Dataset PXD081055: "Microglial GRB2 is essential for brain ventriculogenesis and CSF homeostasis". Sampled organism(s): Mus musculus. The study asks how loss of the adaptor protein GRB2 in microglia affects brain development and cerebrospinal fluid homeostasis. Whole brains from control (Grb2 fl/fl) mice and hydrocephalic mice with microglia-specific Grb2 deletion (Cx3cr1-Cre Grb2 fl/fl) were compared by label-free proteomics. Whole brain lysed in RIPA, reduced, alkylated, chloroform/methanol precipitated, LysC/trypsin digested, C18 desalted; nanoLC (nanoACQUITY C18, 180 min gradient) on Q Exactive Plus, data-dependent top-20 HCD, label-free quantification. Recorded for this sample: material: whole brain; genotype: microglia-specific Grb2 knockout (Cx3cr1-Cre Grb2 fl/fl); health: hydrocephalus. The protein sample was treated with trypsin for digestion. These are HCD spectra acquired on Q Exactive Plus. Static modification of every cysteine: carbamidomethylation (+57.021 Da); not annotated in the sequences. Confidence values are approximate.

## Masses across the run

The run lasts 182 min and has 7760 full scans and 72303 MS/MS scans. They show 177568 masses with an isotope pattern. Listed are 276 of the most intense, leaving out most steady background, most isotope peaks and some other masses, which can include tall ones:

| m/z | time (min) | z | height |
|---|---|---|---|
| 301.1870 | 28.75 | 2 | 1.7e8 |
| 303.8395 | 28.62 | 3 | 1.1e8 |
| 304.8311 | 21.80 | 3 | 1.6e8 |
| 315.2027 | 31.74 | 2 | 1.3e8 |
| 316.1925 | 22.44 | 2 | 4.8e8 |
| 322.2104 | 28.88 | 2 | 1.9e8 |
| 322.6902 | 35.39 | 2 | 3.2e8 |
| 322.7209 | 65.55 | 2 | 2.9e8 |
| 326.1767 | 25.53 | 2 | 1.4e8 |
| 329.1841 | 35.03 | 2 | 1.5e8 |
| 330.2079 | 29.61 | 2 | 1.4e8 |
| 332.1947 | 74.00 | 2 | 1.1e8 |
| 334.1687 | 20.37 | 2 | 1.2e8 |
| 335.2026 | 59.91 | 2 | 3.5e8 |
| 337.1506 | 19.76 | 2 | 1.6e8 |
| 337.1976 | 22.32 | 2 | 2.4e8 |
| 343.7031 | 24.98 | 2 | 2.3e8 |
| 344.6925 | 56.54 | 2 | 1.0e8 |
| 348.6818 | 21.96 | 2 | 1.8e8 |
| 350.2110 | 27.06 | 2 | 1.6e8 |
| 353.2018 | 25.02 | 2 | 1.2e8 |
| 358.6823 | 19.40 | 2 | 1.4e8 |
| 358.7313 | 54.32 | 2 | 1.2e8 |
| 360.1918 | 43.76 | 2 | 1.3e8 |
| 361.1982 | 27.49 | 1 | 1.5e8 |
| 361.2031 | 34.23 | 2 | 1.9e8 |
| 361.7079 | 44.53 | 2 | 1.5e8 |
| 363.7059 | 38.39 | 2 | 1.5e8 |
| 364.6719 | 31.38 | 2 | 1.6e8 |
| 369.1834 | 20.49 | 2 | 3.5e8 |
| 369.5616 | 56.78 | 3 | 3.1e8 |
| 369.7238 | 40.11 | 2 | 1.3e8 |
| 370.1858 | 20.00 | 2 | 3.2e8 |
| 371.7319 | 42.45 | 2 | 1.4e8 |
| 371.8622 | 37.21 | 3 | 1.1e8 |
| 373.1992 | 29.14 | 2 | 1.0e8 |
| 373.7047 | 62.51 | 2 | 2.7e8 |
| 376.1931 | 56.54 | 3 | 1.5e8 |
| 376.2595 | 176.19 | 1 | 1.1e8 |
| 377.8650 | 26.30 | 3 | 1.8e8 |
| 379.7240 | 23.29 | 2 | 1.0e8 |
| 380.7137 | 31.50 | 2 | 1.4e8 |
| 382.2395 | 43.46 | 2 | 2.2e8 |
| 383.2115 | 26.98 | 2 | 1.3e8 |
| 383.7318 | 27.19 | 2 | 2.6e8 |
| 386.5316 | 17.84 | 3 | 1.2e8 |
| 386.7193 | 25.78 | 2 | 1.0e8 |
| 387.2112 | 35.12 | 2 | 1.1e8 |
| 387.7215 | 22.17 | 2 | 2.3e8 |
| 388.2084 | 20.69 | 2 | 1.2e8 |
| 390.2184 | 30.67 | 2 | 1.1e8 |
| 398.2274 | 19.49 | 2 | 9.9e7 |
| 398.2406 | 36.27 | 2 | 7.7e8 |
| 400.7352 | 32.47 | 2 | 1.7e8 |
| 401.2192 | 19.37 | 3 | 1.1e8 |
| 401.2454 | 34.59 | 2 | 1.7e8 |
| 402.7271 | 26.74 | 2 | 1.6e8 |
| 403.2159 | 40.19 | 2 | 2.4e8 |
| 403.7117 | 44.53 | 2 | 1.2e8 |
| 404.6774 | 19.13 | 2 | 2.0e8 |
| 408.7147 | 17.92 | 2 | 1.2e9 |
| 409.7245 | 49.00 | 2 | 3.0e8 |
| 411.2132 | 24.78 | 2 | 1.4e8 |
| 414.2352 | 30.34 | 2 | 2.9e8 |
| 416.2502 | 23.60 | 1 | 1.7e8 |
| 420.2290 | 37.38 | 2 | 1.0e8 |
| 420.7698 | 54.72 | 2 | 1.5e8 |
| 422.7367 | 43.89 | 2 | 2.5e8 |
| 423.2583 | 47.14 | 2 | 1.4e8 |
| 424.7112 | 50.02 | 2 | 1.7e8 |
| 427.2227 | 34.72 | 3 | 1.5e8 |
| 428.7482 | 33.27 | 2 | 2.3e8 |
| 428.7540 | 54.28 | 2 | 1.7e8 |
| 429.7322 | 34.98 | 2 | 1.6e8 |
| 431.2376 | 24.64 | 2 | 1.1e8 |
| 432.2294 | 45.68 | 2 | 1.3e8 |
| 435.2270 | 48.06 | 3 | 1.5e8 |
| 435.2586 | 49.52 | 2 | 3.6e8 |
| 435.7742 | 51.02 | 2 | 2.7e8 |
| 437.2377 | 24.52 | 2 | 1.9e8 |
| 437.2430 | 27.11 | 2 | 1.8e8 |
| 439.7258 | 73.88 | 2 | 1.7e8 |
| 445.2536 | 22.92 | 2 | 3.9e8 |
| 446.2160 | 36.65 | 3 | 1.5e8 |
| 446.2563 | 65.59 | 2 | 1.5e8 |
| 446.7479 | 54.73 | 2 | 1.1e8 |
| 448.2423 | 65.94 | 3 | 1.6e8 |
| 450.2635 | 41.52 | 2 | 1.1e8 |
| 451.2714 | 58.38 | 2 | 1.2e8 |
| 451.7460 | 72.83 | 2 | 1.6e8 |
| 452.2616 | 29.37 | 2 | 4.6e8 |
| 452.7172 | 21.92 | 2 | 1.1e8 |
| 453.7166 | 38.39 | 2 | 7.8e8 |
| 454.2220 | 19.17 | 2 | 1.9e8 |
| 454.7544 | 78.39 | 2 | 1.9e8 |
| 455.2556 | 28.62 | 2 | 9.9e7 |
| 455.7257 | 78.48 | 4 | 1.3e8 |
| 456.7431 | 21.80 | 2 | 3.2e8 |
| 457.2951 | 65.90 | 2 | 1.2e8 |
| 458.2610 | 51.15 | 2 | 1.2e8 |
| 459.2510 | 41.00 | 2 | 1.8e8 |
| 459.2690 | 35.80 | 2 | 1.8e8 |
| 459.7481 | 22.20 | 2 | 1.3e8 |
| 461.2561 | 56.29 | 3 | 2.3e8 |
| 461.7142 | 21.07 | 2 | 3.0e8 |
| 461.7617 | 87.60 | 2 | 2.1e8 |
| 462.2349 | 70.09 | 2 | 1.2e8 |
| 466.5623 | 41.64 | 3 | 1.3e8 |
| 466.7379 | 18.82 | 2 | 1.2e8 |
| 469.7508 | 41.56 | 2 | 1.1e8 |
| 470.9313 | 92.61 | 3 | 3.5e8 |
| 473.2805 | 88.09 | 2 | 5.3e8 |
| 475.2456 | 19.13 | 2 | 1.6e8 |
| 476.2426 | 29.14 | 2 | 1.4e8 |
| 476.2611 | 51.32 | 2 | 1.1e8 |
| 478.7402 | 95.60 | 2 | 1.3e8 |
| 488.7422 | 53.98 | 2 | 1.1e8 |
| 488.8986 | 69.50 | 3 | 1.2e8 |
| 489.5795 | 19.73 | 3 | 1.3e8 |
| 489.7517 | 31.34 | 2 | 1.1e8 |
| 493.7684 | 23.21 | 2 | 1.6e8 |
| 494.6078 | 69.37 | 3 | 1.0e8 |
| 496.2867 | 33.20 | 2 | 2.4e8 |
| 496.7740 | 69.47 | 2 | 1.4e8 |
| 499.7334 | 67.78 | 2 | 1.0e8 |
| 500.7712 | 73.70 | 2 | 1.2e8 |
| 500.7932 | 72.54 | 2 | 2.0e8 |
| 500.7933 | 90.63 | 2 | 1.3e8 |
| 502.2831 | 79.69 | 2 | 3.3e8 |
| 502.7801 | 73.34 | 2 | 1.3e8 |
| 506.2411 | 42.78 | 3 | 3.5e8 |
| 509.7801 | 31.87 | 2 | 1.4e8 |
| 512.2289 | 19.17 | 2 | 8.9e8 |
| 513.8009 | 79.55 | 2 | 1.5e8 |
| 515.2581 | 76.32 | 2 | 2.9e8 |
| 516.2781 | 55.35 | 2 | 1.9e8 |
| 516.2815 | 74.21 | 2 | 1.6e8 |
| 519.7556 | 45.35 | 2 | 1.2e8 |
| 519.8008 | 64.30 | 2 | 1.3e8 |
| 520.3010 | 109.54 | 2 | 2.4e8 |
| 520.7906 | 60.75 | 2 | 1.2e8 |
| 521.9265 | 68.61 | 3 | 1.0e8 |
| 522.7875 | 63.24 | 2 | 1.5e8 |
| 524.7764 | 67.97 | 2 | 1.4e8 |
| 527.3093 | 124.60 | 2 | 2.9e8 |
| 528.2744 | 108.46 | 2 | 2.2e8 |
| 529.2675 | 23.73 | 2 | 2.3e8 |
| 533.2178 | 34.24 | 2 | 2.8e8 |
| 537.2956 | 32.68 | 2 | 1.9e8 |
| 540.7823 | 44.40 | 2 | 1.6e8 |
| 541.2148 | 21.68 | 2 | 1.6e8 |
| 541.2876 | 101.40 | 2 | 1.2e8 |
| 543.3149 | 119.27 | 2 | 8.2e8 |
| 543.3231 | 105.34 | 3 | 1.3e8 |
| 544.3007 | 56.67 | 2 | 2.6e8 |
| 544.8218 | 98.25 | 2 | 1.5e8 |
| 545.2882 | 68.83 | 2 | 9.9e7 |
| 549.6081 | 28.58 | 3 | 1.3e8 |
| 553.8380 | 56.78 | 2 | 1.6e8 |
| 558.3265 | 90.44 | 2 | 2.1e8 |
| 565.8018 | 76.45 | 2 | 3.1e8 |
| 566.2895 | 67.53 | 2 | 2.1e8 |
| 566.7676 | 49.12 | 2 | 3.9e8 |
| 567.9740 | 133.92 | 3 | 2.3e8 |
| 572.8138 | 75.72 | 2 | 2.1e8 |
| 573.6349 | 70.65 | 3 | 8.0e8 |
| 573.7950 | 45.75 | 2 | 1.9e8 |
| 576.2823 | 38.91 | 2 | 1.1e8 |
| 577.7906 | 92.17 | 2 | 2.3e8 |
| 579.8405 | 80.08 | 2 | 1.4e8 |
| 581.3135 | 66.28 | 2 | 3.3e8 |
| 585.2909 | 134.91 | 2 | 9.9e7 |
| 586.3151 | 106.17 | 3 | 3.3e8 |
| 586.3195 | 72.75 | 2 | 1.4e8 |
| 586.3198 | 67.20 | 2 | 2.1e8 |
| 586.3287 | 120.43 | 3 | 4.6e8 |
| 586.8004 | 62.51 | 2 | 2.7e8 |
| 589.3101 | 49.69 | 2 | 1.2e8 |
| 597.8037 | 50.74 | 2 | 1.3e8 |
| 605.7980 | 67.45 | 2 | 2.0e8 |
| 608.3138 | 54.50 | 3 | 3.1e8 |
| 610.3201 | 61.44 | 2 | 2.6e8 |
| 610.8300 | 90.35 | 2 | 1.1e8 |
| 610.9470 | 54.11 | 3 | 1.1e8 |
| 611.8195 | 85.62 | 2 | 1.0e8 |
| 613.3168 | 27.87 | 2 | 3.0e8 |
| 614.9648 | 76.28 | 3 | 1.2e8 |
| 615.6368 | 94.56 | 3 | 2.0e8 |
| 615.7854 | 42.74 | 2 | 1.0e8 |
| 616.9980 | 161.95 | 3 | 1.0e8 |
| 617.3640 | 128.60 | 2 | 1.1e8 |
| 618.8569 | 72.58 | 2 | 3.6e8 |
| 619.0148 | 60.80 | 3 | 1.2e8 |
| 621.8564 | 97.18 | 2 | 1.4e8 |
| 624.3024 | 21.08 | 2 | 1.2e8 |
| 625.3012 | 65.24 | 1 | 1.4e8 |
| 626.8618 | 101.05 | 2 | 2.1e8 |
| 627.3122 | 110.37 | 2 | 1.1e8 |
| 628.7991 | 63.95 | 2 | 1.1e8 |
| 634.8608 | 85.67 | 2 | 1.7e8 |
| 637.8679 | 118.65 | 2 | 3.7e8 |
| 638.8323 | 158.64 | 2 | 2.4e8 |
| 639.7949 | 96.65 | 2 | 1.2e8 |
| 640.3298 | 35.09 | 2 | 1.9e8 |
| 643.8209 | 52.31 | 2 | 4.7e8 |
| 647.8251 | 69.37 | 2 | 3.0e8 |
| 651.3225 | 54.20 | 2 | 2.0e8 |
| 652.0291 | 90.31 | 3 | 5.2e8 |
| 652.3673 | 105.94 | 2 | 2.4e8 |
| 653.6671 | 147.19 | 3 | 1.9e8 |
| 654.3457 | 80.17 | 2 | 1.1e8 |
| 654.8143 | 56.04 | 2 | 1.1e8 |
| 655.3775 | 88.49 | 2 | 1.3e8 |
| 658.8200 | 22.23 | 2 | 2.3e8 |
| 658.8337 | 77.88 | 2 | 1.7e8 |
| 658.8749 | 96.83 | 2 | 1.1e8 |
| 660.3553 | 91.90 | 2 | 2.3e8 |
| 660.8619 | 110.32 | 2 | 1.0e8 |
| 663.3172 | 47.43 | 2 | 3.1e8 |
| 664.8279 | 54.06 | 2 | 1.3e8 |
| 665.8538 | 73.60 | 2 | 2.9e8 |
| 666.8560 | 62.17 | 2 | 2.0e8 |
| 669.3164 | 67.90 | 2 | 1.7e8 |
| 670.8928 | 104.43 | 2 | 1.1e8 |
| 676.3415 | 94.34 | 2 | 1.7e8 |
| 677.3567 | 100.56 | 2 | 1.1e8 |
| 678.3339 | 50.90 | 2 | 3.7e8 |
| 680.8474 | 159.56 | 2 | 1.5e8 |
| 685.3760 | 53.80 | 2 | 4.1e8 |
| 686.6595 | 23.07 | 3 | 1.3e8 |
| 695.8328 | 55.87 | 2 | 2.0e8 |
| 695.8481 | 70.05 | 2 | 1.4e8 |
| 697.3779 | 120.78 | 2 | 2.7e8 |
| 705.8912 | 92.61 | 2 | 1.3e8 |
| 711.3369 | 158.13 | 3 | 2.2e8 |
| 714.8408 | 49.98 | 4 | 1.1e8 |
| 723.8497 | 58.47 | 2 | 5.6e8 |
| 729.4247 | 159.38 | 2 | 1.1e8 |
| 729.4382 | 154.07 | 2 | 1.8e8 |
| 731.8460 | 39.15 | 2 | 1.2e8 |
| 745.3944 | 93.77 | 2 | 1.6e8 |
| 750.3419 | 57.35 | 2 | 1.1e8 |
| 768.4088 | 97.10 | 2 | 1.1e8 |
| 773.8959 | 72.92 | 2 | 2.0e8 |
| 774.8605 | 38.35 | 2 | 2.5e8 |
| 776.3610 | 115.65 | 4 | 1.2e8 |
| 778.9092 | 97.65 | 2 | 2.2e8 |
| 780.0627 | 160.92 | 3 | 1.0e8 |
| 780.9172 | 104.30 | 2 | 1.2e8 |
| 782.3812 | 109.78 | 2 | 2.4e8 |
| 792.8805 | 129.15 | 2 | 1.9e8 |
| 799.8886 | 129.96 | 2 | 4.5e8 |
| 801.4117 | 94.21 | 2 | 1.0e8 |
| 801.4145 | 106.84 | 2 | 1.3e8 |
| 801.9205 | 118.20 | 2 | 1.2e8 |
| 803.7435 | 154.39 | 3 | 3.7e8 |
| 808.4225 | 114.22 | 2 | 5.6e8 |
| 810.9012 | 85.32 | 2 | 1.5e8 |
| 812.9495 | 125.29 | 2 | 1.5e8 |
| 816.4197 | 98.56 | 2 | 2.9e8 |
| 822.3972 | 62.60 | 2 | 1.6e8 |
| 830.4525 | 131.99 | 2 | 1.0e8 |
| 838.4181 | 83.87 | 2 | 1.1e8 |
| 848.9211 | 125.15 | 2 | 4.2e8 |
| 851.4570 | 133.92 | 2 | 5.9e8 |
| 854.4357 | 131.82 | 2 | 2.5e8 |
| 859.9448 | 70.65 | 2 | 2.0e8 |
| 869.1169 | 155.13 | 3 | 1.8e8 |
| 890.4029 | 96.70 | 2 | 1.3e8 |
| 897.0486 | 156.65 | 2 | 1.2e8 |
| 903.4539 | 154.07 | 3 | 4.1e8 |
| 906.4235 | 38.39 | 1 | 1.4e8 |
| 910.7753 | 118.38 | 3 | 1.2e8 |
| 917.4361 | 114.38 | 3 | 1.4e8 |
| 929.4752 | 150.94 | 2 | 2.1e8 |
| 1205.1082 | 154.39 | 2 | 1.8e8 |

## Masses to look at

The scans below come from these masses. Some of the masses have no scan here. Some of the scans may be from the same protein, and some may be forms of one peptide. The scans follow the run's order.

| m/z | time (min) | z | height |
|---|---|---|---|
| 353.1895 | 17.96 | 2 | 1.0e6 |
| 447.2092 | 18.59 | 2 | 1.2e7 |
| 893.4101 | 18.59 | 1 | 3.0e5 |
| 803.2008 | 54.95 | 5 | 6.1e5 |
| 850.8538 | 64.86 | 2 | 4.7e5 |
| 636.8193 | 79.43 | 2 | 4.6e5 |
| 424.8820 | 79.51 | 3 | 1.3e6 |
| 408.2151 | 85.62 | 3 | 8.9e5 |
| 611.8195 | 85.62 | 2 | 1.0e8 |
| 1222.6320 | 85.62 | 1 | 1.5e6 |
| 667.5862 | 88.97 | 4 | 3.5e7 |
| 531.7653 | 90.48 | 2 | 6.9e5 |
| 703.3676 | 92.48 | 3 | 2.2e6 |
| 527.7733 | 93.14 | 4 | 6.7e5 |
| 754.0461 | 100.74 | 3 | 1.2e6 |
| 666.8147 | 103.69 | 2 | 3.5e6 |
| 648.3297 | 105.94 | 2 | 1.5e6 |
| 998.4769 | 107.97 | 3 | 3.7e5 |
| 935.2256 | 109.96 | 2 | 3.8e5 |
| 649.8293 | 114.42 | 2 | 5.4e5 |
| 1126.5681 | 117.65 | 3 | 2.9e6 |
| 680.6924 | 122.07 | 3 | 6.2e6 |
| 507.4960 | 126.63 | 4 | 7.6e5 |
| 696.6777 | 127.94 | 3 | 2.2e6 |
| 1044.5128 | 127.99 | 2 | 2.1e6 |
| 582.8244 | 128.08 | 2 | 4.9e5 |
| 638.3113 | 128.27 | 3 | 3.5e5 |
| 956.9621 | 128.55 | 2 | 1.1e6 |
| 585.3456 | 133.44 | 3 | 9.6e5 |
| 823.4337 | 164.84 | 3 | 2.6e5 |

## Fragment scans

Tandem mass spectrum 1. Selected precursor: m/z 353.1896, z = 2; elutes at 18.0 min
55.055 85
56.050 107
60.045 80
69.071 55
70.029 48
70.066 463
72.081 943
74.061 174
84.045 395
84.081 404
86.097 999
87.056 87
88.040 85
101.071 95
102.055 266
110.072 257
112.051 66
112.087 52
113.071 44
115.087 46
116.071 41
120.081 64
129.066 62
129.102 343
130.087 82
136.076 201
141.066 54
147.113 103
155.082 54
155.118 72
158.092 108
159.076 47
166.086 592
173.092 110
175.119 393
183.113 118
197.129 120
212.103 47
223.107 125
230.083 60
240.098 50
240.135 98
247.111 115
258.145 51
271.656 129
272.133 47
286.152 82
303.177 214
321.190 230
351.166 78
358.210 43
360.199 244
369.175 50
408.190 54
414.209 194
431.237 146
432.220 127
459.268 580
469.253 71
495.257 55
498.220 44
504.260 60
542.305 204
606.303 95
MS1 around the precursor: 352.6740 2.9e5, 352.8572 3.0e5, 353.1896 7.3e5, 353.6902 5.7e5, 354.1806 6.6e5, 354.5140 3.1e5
Annotation: 175.119 y1, 360.199 y4, 459.268 y5, 606.303 y6, 247.111 b2, 158.092 y1-NH3, 272.133 y3-NH3, 542.305 y6-CH4SO, 183.113 b2-CH4SO, 321.190 prec-CH4SO^2, 72.081 immonium V, 112.087 immonium R-NH3
Suggested sequence: VM[Oxidation]VAGGR
Confidence: 95%

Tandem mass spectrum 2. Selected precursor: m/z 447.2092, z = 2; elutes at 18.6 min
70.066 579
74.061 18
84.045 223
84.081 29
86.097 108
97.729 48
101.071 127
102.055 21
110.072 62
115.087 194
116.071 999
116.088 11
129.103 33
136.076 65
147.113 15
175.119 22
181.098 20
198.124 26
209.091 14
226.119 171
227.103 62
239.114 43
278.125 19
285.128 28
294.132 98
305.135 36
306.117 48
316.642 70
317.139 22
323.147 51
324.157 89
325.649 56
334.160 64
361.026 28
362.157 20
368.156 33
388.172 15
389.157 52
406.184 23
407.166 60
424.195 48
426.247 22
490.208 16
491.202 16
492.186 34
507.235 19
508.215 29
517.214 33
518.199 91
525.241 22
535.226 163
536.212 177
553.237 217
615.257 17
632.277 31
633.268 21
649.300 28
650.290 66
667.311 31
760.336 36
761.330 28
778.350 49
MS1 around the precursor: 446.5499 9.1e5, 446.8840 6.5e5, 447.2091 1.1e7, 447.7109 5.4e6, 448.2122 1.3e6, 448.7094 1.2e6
Annotation: 116.071 y1, 323.147 b3, 424.195 b4, 553.237 b5, 650.290 b6, 325.649 b6^2, 778.350 b7, 226.119 y2-H2O, 227.103 y2-NH3, 324.157 y3-NH3, 305.135 b3-H2O, 306.117 b3-NH3, 406.184 b4-H2O, 407.166 b4-NH3, 535.226 b5-H2O, 536.212 b5-NH3, 632.277 b6-H2O, 633.268 b6-NH3, 316.642 b6-H2O^2, 317.139 b6-NH3^2, 760.336 b7-H2O, 761.330 b7-NH3, 101.071 a1, 525.241 a5, 239.114 int. HT, 368.156 int. HTE, 70.066 immonium P, 74.061 immonium T, 84.045 immonium E-H2O, 102.055 immonium E, 110.072 immonium H
Suggested sequence: QGHTEPQP
Confidence: 98%

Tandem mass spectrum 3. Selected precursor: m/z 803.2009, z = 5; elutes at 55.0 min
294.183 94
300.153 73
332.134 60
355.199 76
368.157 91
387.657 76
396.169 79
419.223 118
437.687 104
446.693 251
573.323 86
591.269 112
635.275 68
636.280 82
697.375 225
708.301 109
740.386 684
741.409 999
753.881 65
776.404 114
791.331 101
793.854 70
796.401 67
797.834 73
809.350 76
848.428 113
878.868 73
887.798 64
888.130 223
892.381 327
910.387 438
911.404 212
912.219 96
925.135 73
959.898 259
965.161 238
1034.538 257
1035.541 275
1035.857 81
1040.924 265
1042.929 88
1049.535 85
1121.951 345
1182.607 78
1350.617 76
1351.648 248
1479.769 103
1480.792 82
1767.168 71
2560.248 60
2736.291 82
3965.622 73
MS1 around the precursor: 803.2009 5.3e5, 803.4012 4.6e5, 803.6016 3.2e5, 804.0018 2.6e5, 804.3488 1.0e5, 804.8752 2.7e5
Annotation: 573.323 y5, 741.409 y7, 1479.769 y14, 740.386 y14^2, 848.428 y16^2, 887.798 y25^3, 1034.538 y29^3, 368.157 b3, 708.301 b6, 809.350 b7, 910.387 b8, 1350.617 b12, 796.401 y15-NH3^2, 791.331 b7-H2O, 396.169 b7-H2O^2, 892.381 b8-H2O, 446.693 b8-H2O^2, 300.153 int. TTP, 355.199 int. PEK, 888.130 y25^3 isotope
Suggested sequence: HTEPNETTPLTEPEKGPVETKSEPPESEAKPAPTEVK at M+1
Confidence: 90%

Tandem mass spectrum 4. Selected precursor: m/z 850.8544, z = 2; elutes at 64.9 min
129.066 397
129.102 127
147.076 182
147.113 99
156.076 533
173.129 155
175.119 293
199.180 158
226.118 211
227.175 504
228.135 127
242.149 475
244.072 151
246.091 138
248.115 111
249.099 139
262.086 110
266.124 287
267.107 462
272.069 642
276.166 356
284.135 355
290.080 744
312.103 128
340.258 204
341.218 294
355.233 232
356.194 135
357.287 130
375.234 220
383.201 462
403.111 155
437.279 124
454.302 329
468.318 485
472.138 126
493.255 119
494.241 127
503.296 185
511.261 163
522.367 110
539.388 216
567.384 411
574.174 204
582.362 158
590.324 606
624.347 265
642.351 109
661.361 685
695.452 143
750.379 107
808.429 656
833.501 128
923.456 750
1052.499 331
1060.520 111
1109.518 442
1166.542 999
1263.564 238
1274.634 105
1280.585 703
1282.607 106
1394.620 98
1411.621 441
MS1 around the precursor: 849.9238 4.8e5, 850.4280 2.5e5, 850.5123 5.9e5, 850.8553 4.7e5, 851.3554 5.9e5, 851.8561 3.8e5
Annotation: 175.119 y1, 276.166 y2, 375.234 y3, 503.296 y4, 590.324 y5, 661.361 y6, 808.429 y7, 923.456 y8, 1052.499 y9, 1109.518 y10, 1166.542 y11, 1280.585 y12, 1411.621 y13, 290.080 b2, 1263.564 y12-NH3, 272.069 b2-H2O, 403.111 b3-H2O, 574.174 b5-H2O, 262.086 a2, 228.135 int. QV, 246.091 int. MN
Suggested sequence: ECMNGGEDFASQVTR
Confidence: 99%

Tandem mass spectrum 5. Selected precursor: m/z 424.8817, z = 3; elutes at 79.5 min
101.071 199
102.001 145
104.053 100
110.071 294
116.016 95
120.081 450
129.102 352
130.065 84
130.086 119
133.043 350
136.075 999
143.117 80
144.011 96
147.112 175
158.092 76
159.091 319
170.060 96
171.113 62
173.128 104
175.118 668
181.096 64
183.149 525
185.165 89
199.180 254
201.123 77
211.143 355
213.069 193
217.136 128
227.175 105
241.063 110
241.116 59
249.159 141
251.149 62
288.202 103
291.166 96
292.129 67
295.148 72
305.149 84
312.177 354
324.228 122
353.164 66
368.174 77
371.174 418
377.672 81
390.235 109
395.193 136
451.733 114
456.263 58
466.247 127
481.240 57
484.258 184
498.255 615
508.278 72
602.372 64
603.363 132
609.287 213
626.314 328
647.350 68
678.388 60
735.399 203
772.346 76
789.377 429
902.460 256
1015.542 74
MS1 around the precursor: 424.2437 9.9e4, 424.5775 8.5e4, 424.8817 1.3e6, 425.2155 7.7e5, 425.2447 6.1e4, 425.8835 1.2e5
Annotation: 175.118 y1, 312.177 y2, 498.255 y3, 626.314 y4, 789.377 y5, 395.193 y5^2, 902.460 y6, 451.733 y6^2, 1015.542 y7, 508.278 y7^2, 371.174 b3, 484.258 b4, 158.092 y1-NH3, 295.148 y2-NH3, 241.116 y3-NH3^2, 609.287 y4-NH3, 305.149 y4-NH3^2, 772.346 y5-NH3, 353.164 b3-H2O, 466.247 b4-H2O, 133.043 a1, 456.263 a4, 183.149 int. PL-CO, 199.180 int. LL-CO, 211.143 int. PL, 227.175 int. LL, 292.129 int. YQ, 324.228 int. PLL, 390.235 int. LLY, 101.071 immonium Q, 110.071 immonium H, 136.075 immonium Y, 159.091 immonium W
Suggested sequence: CPLLYQWHR
Confidence: 99%

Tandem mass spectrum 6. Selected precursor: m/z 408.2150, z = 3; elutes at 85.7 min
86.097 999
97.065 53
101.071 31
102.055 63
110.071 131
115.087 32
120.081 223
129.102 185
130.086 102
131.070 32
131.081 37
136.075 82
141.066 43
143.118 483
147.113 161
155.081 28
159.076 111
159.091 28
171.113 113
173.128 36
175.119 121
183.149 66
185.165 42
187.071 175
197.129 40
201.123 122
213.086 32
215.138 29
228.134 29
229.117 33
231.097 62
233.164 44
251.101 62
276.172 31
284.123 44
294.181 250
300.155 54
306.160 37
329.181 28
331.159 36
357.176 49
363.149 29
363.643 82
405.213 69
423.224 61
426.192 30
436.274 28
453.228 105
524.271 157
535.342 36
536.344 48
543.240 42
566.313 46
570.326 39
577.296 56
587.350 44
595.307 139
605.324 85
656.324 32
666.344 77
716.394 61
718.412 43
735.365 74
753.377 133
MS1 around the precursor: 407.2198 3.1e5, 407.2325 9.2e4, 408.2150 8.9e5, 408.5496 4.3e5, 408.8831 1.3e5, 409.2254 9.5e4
Annotation: 147.113 y1, 294.181 y2, 423.224 y3, 524.271 y4, 595.307 y5, 666.344 y6, 753.377 y7, 171.113 b2, 228.134 b3, 357.176 b4, 129.102 y1-H2O, 130.086 y1-NH3, 276.172 y2-H2O, 405.213 y3-H2O, 577.296 y5-H2O, 735.365 y7-H2O, 143.118 a2, 329.181 a4, 131.081 int. SA-CO, 141.066 int. SA-H2O, 159.076 int. SA, 173.128 int. IS-CO, 187.071 int. GE, 201.123 int. IS, 213.086 int. TE-H2O, 231.097 int. TE, 300.155 int. LGE, 331.159 int. SAAT, 86.097 immonium L/I, 102.055 immonium E, 120.081 immonium F
Suggested sequence: GLGEISAATEFK
Confidence: 99%

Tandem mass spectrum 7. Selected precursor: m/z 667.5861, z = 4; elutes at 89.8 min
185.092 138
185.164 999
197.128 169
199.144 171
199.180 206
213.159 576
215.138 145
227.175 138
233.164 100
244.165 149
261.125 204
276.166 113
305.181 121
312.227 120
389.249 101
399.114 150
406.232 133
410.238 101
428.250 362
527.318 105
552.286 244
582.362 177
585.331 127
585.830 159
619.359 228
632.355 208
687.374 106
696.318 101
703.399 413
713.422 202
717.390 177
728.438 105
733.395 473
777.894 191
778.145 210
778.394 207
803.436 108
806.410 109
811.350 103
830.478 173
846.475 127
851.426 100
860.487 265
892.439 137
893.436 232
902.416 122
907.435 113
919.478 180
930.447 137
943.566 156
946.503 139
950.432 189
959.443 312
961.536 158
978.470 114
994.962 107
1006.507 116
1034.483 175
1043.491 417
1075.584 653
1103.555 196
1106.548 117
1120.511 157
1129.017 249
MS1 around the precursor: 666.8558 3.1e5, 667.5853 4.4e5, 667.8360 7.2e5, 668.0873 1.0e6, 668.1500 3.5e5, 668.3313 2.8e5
Annotation: no ion series assigned
Suggested sequence: no confident match

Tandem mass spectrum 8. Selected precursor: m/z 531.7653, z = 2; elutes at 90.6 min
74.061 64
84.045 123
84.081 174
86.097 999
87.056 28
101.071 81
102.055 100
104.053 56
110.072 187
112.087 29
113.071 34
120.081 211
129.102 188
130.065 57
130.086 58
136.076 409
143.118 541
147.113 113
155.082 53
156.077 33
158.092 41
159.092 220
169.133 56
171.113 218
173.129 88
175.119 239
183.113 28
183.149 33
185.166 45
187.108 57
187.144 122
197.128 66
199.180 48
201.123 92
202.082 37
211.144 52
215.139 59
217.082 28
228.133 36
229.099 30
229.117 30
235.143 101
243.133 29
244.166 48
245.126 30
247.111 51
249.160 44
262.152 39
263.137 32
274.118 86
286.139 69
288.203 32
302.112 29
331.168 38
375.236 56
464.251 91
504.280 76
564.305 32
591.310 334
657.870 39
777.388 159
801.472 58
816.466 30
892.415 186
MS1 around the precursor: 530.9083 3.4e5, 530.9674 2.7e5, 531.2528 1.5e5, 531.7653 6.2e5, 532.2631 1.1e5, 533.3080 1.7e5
Annotation: 175.119 y1, 262.152 y2, 375.236 y3, 504.280 y4, 591.310 y5, 777.388 y6, 892.415 y7, 171.113 b2, 286.139 b3, 158.092 y1-NH3, 245.126 y2-NH3, 143.118 a2, 173.129 int. LS-CO, 183.113 int. LS-H2O, 201.123 int. LS, 215.139 int. EL-CO, 217.082 int. SE, 229.117 int. LD, 243.133 int. EL, 274.118 int. WS, 302.112 int. DW, 84.045 immonium E-H2O, 86.097 immonium L/I, 102.055 immonium E, 112.087 immonium R-NH3, 159.092 immonium W
Suggested sequence: GLDWSELSR
Confidence: 99%

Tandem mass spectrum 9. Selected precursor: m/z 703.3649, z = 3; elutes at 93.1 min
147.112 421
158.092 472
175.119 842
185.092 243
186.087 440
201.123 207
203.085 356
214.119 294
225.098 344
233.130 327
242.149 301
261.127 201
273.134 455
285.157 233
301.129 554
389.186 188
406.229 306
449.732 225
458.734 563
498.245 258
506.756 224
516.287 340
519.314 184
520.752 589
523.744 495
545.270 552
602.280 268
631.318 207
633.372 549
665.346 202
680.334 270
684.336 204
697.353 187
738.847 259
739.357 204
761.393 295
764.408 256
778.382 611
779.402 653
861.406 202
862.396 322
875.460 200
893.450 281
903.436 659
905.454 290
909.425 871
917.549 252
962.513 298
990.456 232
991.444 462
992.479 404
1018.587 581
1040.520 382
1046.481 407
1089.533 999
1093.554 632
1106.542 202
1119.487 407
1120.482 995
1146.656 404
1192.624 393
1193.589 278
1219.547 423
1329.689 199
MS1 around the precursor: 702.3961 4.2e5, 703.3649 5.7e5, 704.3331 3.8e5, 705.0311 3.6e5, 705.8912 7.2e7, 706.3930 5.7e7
Annotation: 147.112 y1, 406.229 y4, 519.314 y5, 962.513 y9, 1093.554 y10, 1192.624 y11, 1329.689 y12, 665.346 y12^2, 225.098 b2, 680.334 b6, 779.402 b7, 458.734 b8^2, 738.847 b13^2, 761.393 b7-H2O, 449.732 b8-H2O^2, 893.450 b16-H2O^2, 697.353 prec-H2O^3
Suggested sequence: HSVEVQVHVMSENILTGTK
Confidence: 99%

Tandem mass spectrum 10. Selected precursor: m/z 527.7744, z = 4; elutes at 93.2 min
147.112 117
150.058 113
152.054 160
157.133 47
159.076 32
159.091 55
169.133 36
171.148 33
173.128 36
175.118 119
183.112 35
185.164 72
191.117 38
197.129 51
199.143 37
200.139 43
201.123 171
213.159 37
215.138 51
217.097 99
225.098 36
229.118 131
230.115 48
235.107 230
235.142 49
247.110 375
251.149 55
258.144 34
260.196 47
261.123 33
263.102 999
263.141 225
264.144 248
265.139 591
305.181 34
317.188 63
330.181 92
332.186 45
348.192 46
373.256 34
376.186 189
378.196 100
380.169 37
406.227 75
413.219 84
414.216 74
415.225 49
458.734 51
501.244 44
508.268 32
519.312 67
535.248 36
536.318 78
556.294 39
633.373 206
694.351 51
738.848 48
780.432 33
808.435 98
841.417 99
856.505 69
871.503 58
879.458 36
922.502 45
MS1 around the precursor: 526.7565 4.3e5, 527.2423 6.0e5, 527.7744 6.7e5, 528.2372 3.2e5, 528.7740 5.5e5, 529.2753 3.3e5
The same neutral mass as scan 9, in a different charge state and at about the same time. Recurring here: that scan's b2, b8^2, b13^2, y1, y4 and y5.
Annotation: 147.112 y1, 305.181 y3, 406.227 y4, 519.312 y5, 225.098 b2, 458.734 b8^2, 508.268 b9^2, 738.848 b13^2
Suggested sequence: HSVEVQVHVMSENILTGTK
Confidence: 90%

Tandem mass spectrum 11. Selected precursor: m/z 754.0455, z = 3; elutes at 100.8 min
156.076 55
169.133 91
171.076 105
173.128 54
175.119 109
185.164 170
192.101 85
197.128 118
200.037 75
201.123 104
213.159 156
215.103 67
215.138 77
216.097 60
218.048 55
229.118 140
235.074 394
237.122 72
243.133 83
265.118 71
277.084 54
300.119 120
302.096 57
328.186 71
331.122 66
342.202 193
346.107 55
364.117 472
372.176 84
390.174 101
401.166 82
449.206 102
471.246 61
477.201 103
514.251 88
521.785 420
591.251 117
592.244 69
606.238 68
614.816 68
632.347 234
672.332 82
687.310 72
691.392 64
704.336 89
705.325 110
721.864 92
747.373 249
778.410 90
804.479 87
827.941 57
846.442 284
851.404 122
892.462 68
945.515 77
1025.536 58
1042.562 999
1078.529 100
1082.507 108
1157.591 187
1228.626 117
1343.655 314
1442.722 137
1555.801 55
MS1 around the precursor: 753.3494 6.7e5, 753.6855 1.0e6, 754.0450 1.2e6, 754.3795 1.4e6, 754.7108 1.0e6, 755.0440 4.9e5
Annotation: 175.119 y1, 632.347 y5, 747.373 y6, 846.442 y7, 945.515 y8, 1042.562 y9, 521.785 y9^2, 1157.591 y10, 1228.626 y11, 614.816 y11^2, 1343.655 y12, 672.332 y12^2, 1442.722 y13, 721.864 y13^2, 1555.801 y14, 778.410 y14^2, 827.941 y15^2, 892.462 y16^2, 235.074 b2, 364.117 b3, 477.201 b4, 606.238 b5, 1025.536 y9-NH3, 1078.529 y19-NH3^2, 171.076 b2-CH4SO, 300.119 b3-CH4SO, 346.107 b3-H2O, 449.206 a4, 169.133 int. PV-CO, 185.164 int. VL-CO, 197.128 int. PV, 201.123 int. EV-CO, 213.159 int. VL, 215.103 int. VD, 215.138 int. EI-CO, 216.097 int. SQ, 229.118 int. EV, 243.133 int. EI, 277.084 int. M[Oxidation]E, 302.096 int. DAD, 328.186 int. LVD, 342.202 int. IEV, 372.176 int. EIE, 401.166 int. VDAD, 471.246 int. EIEV
Suggested sequence: SM[Oxidation]EIEVLVDADPVVDNSQKR
Confidence: 99%

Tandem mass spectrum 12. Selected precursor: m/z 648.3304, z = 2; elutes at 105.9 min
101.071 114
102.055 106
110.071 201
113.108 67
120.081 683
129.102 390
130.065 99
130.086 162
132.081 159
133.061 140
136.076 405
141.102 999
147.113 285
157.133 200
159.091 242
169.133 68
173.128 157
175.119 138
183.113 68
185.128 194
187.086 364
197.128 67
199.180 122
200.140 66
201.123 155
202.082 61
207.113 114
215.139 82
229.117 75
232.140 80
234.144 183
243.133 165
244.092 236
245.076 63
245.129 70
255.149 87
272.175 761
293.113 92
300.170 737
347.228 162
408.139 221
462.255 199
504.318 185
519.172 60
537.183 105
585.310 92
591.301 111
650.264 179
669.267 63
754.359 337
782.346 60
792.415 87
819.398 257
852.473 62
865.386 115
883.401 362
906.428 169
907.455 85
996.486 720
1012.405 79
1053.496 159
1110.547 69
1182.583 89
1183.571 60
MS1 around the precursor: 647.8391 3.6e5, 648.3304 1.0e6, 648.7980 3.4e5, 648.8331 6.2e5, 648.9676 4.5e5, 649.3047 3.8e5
Annotation: 147.113 y1, 234.144 y2, 347.228 y3, 462.255 y4, 591.301 y5, 754.359 y6, 883.401 y7, 996.486 y8, 300.170 b2, 129.102 y1-H2O, 130.086 y1-NH3, 865.386 y7-H2O, 272.175 a2, 408.139 int. YED, 537.183 int. EYED, 102.055 immonium E, 136.076 immonium Y, 159.091 immonium W
Suggested sequence: LWLEYEDISK
Confidence: 99%

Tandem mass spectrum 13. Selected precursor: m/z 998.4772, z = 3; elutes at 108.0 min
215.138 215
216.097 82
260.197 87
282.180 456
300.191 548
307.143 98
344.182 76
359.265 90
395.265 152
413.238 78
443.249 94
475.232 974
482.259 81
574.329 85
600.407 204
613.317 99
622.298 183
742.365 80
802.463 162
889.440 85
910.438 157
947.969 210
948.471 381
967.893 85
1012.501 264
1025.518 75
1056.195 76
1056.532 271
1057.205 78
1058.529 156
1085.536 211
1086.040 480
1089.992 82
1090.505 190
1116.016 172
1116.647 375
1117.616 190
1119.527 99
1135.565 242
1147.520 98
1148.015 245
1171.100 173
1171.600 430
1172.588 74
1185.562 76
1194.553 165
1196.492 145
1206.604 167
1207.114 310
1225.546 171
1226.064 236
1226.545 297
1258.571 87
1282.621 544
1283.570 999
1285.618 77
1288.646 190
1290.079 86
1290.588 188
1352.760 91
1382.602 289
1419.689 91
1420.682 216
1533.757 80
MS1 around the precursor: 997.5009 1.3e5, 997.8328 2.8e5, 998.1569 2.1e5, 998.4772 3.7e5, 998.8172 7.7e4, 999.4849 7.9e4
Annotation: 260.197 y2, 359.265 y3, 600.407 y5, 802.463 y7, 1117.616 y10, 1090.505 y19^2, 1148.015 y20^2, 1226.064 y22^2, 1290.588 y23^2, 300.191 b3, 1116.016 y20-CH4SO^2, 1258.571 y23-CH4SO^2, 282.180 b3-H2O, 395.265 b4-H2O, 344.182 int. TIE, 443.249 int. VTIE
Suggested sequence: VVTIEGVDSNM[Oxidation]CCGTHVSN[Deamidated]LSDLQVIK at M+1
Confidence: 45%
Lower-ranked matches: VVTIEGVDSNM[Oxidation]CCGTHVSNLSDLQVIK at M+2 - 30%; VVTIEGVDSN[Deamidated]M[Oxidation]CCGTHVSNLSDLQVIK at M+1 - 15%
Deamidation and a 13C precursor both add about 1 Da.

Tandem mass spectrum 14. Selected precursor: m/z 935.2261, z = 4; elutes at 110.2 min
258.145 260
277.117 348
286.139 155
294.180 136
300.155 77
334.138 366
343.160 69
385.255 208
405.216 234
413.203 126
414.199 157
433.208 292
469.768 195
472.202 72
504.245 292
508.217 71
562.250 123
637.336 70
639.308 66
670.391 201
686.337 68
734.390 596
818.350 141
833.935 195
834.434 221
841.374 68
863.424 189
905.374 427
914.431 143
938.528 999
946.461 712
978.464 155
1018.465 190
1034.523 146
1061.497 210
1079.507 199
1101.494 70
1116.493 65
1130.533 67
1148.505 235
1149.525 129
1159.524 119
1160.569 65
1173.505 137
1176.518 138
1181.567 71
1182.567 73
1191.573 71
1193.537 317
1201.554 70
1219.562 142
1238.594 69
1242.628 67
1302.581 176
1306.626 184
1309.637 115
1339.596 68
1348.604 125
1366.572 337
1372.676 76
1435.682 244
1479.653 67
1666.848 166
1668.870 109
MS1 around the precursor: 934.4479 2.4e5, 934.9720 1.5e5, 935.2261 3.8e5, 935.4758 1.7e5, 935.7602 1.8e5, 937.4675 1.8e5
Annotation: 938.528 y9, 469.768 y9^2, 1666.848 y17, 833.935 y17^2, 433.208 b4, 504.245 b5, 258.145 y2-H2O, 286.139 int. PST, 294.180 int. VPP, 472.202 int. PSTAD, 834.434 y17^2 isotope
Suggested sequence: DVFAALGSPAPATGASGQASELAPSTADSAVPPAPAKTEK at M+2
Confidence: 60%

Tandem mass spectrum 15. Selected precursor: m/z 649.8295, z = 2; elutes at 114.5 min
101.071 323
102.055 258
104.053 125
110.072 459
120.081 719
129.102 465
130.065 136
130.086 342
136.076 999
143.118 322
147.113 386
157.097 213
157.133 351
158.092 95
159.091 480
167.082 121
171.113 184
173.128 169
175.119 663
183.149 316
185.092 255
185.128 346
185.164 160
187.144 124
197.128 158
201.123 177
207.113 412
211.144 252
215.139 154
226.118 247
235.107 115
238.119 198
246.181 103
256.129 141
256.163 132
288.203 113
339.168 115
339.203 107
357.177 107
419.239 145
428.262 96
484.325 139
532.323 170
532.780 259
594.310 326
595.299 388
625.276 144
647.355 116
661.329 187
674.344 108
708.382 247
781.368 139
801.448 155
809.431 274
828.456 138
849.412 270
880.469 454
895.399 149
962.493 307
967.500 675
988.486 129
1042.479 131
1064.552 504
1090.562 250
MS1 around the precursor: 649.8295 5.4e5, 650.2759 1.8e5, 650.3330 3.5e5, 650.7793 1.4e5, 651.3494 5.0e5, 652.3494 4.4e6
Annotation: 175.119 y1, 595.299 y4, 708.382 y5, 809.431 y6, 880.469 y7, 967.500 y8, 1064.552 y9, 532.780 y9^2, 235.107 b2, 158.092 y1-NH3, 207.113 a2, 238.119 int. PSA-H2O, 256.129 int. PSA, 357.177 int. PSAT, 120.081 immonium F, 136.076 immonium Y, 159.091 immonium W
Suggested sequence: AYPSATISWFR
Confidence: 99%

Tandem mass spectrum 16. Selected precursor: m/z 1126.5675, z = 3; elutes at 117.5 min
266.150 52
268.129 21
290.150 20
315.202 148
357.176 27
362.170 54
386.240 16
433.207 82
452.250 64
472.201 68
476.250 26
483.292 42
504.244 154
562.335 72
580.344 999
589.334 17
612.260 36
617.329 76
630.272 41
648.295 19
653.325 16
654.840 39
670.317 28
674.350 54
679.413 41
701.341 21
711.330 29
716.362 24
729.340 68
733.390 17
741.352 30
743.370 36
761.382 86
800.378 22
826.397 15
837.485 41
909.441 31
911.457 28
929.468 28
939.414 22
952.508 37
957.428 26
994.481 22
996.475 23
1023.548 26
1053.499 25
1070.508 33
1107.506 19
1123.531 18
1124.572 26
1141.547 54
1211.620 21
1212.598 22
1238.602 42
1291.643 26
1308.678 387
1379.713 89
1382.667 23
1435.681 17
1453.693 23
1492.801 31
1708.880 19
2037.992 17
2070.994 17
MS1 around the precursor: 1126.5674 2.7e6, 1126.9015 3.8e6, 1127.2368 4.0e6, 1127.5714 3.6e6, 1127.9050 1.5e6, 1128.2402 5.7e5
Annotation: 315.202 y3, 386.240 y4, 483.292 y5, 580.344 y6, 679.413 y7, 837.485 y9, 952.508 y10, 1023.548 y11, 1211.620 y13, 1308.678 y14, 654.840 y14^2, 1379.713 y15, 1492.801 y16, 1708.880 y18, 362.170 b3, 433.207 b4, 504.244 b5, 617.329 b6, 674.350 b7, 761.382 b8, 929.468 b10, 1291.643 y14-NH3, 743.370 b8-H2O, 911.457 b10-H2O, 476.250 a5, 589.334 a6, 733.390 a8, 266.150 int. PAP, 290.150 int. FAA, 357.176 int. APST, 472.201 int. PSTAD
Suggested sequence: DVFAALGSPAPATGASGQASELAPSTADSAVPPAPAK
Confidence: 99%

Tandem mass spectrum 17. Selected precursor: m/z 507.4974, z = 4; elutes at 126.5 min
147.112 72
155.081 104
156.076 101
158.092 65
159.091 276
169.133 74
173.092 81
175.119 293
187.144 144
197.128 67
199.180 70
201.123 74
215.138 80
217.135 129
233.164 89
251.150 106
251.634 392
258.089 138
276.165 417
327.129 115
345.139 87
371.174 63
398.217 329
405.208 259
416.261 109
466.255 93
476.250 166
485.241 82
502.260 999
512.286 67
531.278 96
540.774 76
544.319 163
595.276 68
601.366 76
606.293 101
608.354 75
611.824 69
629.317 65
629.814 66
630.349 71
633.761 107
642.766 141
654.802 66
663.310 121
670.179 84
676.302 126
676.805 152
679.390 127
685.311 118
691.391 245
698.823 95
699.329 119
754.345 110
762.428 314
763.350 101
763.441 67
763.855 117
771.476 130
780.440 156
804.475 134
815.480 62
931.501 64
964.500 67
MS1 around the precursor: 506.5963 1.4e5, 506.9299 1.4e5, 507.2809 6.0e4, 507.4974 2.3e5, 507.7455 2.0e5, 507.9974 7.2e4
Annotation: 175.119 y1, 276.165 y2, 405.208 y3, 502.260 y4, 251.634 y4^2, 630.349 y5, 931.501 y8, 466.255 y8^2, 679.390 y12^2, 670.179 b6, 763.350 b14^2, 158.092 y1-NH3, 754.345 b14-H2O^2, 763.855 b14^2 isotope
Suggested sequence: EANMEGIVTIMGLKPETR with a potassium ion in place of a proton (+37.956 Da) (unlocalised)
Confidence: 40%

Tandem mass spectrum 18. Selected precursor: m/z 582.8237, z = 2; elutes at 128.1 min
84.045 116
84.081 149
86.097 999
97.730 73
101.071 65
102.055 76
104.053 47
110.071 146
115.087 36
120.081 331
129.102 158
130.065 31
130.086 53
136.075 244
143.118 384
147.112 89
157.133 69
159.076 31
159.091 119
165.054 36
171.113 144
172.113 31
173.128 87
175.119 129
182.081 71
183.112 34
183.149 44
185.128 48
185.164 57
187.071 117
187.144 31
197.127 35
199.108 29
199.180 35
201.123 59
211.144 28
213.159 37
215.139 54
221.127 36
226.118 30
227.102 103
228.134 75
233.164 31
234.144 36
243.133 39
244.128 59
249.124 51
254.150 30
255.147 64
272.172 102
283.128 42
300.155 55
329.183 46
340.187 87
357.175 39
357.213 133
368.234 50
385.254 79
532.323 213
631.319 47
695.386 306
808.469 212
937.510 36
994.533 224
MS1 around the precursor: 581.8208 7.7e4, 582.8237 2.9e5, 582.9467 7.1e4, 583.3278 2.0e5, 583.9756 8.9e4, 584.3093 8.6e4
Annotation: 175.119 y1, 272.172 y2, 385.254 y3, 532.323 y4, 695.386 y5, 808.469 y6, 937.510 y7, 994.533 y8, 171.113 b2, 228.134 b3, 357.175 b4, 255.147 y2-NH3, 143.118 a2, 329.183 a4, 159.076 int. GE-CO, 183.149 int. LP-CO, 187.071 int. GE, 211.144 int. LP, 215.139 int. EL-CO, 243.133 int. EL, 300.155 int. LGE, 84.045 immonium E-H2O, 86.097 immonium L/I, 102.055 immonium E, 120.081 immonium F, 136.075 immonium Y
Suggested sequence: GLGELYFLPR
Confidence: 99%

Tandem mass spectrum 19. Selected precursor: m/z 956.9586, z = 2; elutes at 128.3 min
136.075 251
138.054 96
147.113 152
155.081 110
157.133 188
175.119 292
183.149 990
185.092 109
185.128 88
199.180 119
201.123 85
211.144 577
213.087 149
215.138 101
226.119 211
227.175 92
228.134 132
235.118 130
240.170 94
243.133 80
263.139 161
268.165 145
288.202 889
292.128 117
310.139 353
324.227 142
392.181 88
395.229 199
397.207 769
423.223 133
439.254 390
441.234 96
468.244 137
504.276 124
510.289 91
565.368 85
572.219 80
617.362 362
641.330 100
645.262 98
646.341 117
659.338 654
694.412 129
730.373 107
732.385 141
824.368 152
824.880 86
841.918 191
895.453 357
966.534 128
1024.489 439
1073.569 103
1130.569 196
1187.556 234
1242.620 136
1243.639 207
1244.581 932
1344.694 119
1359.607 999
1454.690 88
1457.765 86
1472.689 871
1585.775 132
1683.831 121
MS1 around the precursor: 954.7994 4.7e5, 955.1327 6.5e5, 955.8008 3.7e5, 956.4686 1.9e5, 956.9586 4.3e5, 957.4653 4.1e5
Annotation: 175.119 y1, 288.202 y2, 504.276 y4, 617.362 y5, 732.385 y6, 895.453 y7, 1024.489 y8, 1187.556 y9, 1244.581 y10, 1359.607 y11, 1472.689 y12, 1585.775 y13, 841.918 y14^2, 441.234 b4, 1454.690 y12-H2O, 213.087 b2-H2O, 310.139 b3-H2O, 423.223 b4-H2O, 183.149 int. PI-CO, 199.180 int. IL-CO, 211.144 int. PI, 215.138 int. IT, 227.175 int. IL, 324.227 int. PIL, 392.181 int. YDI, 439.254 int. PILD, 659.338 int. PILDGY, 136.075 immonium Y
Suggested sequence: ETPILDGYEYDITDLR
Confidence: 99%

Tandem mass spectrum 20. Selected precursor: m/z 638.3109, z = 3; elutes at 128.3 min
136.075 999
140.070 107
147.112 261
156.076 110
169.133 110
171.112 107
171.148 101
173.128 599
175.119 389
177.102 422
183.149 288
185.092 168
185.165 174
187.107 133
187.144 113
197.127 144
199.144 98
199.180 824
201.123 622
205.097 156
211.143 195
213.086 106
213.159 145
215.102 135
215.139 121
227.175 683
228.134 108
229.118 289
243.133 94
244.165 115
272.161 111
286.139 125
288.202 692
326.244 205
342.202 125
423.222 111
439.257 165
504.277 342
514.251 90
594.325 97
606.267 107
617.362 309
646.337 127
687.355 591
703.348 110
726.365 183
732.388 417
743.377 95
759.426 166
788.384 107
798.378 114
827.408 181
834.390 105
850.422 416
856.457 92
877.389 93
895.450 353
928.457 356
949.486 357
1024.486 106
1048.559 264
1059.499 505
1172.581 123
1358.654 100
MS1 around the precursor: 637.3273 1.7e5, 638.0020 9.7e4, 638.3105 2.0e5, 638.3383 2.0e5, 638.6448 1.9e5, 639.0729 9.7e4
The same neutral mass as scan 19, in a different charge state and at about the same time. Shared peaks include scan 19's y1, y2, y4, y5, y6, y7 and y8.
Annotation: 175.119 y1, 288.202 y2, 504.277 y4, 617.362 y5, 732.388 y6, 895.450 y7, 1024.486 y8, 726.365 b7, 213.086 b2-H2O, 423.222 b4-H2O, 286.139 int. LDG, 342.202 int. ILD, 439.257 int. PILD, 136.075 immonium Y
Suggested sequence: ETPILDGYEYDITDLR
Confidence: 99%

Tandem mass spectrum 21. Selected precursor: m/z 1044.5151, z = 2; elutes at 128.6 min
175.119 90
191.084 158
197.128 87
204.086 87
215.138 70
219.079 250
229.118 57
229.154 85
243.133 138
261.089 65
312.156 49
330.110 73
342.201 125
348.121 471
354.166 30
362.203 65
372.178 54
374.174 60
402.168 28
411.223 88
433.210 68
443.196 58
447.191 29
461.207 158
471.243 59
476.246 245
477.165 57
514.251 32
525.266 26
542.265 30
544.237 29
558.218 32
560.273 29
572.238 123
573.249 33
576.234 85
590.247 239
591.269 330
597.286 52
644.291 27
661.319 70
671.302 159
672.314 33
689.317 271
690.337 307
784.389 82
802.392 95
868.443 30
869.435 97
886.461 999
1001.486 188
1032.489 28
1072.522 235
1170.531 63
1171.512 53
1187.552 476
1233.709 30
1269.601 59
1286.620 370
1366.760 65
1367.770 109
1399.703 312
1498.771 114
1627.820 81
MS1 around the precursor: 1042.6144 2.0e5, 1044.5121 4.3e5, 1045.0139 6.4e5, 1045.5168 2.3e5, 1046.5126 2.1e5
Annotation: 362.203 y3, 476.246 y4, 591.269 y5, 690.337 y6, 886.461 y8, 1001.486 y9, 1072.522 y10, 1187.552 y11, 1286.620 y12, 1399.703 y13, 1498.771 y14, 1627.820 y15, 219.079 b2, 348.121 b3, 461.207 b4, 590.247 b5, 689.317 b6, 802.392 b7, 868.443 y8-H2O, 869.435 y8-NH3, 1170.531 y11-NH3, 1269.601 y12-NH3, 330.110 b3-H2O, 443.196 b4-H2O, 572.238 b5-H2O, 671.302 b6-H2O, 784.389 b7-H2O, 191.084 a2, 433.210 a4, 661.319 a6, 197.128 int. PV, 215.138 int. EI-CO, 229.118 int. EV, 243.133 int. EI, 261.089 int. ME, 312.156 int. DPV, 342.201 int. IEV, 354.166 int. EIE-H2O, 372.178 int. EIE, 374.174 int. MEI, 411.223 int. DPVV, 471.243 int. EIEV, 525.266 int. PVVDN
Suggested sequence: SMEIEVLVDADPVVDNSQK
Confidence: 99%

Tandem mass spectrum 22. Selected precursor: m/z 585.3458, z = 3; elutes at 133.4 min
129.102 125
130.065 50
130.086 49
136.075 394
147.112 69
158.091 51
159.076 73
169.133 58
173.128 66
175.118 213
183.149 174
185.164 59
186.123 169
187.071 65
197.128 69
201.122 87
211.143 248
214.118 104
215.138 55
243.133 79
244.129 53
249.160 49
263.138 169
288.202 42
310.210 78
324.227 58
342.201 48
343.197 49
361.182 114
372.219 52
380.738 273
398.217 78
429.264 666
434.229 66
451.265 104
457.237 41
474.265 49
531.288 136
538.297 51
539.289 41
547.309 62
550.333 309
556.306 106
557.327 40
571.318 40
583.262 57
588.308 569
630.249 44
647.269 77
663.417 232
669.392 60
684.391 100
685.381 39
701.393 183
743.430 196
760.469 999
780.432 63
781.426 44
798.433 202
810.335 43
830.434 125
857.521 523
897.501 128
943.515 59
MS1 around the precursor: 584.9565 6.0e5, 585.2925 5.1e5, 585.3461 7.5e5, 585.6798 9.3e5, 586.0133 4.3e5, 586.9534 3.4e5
Annotation: 175.118 y1, 288.202 y2, 451.265 y3, 550.333 y4, 663.417 y5, 760.469 y6, 380.738 y6^2, 857.521 y7, 429.264 y7^2, 214.118 b2, 457.237 b4, 556.306 b5, 669.392 b6, 798.433 b7, 897.501 b8, 158.091 y1-NH3, 538.297 b5-H2O, 186.123 a2, 169.133 int. VP-CO, 183.149 int. PI-CO, 197.128 int. VP, 211.143 int. PI, 215.138 int. LE-CO, 243.133 int. LE, 244.129 int. DK, 263.138 int. VY, 310.210 int. PIV, 342.201 int. VLE, 343.197 int. VDK, 136.075 immonium Y
Suggested sequence: NVDKVLEVPPIVYLR
Confidence: 99%
Probable second peptide in the scan: DAFQNAYLELGGLGER [z=3] - 187.071 b2, 361.182 y3, 474.265 y4, 531.288 y5, 588.308 y6, 701.393 y7, 810.335 b7, 830.434 y8, 943.515 y9

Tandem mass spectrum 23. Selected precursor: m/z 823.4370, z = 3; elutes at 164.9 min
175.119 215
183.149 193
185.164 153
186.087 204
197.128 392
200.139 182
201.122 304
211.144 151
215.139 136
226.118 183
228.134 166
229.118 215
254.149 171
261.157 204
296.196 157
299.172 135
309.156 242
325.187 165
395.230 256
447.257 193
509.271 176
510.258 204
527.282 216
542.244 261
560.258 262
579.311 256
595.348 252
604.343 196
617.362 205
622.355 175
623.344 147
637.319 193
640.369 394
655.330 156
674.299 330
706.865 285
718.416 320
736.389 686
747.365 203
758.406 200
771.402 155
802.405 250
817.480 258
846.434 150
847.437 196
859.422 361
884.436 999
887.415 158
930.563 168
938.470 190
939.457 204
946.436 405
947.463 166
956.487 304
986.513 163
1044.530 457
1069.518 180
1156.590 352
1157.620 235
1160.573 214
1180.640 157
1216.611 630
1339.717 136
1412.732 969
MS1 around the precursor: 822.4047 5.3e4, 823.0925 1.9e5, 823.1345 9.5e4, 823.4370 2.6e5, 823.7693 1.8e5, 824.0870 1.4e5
Annotation: 395.230 y3, 595.348 y5, 758.406 y6, 986.513 y8, 1216.611 y10, 1412.732 y12, 706.865 y12^2, 299.172 b3, 527.282 b5, 640.369 b6, 771.402 b7, 956.487 b9, 509.271 b5-H2O, 510.258 b5-NH3, 622.355 b6-H2O, 623.344 b6-NH3, 938.470 b9-H2O, 939.457 b9-NH3, 254.149 int. GVP, 296.196 int. VPV, 542.244 int. PVTED, 655.330 int. PVTEDL
Suggested sequence: QAVIDLMQGVPVTEDLYSIFTK at M+1
Confidence: 90%

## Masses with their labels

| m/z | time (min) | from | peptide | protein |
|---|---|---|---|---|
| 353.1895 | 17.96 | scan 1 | VM[Oxidation]VAGGR | Flot1 |
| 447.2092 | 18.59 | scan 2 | QGHTEPQP | Acot7 |
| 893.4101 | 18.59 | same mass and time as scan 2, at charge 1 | QGHTEPQP | Acot7 |
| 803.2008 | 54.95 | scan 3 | HTEPNETTPLTEPEKGPVETKSEPPESEAKPAPTEVK at M+1 | a variant or close relative of Ncam1 |
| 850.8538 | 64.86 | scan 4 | ECMNGGEDFASQVTR | Astn1 |
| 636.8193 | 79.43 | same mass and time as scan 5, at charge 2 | CPLLYQWHR | Lancl2 |
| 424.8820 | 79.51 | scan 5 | CPLLYQWHR | Lancl2 |
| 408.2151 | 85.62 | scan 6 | GLGEISAATEFK | Ncam1 |
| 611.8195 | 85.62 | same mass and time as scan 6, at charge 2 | GLGEISAATEFK | Ncam1 |
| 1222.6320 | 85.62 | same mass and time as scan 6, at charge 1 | GLGEISAATEFK | Ncam1 |
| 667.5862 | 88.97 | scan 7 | no label | - |
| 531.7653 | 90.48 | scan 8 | GLDWSELSR | Astn1 |
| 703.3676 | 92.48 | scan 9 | HSVEVQVHVMSENILTGTK | Acot7 |
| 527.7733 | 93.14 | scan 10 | HSVEVQVHVMSENILTGTK | Acot7 |
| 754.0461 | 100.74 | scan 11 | SM[Oxidation]EIEVLVDADPVVDNSQKR | Acot7 |
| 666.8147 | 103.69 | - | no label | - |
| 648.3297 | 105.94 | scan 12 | LWLEYEDISK | Astn1 |
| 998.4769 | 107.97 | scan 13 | VVTIEGVDSNM[Oxidation]CCGTHVSN[Deamidated]LSDLQVIK at M+1 (uncertain) | Aarsd1 |
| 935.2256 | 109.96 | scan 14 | DVFAALGSPAPATGASGQASELAPSTADSAVPPAPAKTEK at M+2 (uncertain) | a variant or close relative of Ncam1, if the peptide is right |
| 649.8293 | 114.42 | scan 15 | AYPSATISWFR | Ncam1 |
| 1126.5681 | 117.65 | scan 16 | DVFAALGSPAPATGASGQASELAPSTADSAVPPAPAK | a variant or close relative of Ncam1 |
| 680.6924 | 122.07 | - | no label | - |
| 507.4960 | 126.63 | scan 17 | EANMEGIVTIMGLKPETR plus a potassium ion in place of a proton (+37.956 Da), site not determined (only a guess) | Ncam1, if the peptide is right |
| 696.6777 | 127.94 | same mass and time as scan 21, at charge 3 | SMEIEVLVDADPVVDNSQK | Acot7 |
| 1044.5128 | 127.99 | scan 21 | SMEIEVLVDADPVVDNSQK | Acot7 |
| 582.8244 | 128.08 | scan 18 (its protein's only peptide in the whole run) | GLGELYFLPR | Mars2 (rests on one peptide) |
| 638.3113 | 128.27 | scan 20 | ETPILDGYEYDITDLR | Astn1 |
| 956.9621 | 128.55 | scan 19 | ETPILDGYEYDITDLR | Astn1 |
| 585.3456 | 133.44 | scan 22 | NVDKVLEVPPIVYLR | Acot7 |
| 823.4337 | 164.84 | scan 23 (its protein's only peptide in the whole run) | QAVIDLMQGVPVTEDLYSIFTK at M+1 | Inpp5f (rests on one peptide) |

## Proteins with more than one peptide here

- Scans 2, 9, 10, 11, 21 and 22: 5 peptides of Cytosolic acyl coenzyme A thioester hydrolase (Acot7, Q91V12). These scans cover residues 135-153, 170-184, 304-323 and 374-381 of its 381 residues.
- Scans 3, 6, 15 and 16: 4 peptides of Neural cell adhesion molecule 1 (Ncam1, P13595) or of its close relatives. Scans 14 and 17 may belong here too.
- Scans 4, 8, 12, 19 and 20: 4 peptides of Astrotactin-1 (Astn1, Q61137). These scans cover residues 235-250, 256-270, 889-898 and 1270-1278 of its 1302 residues.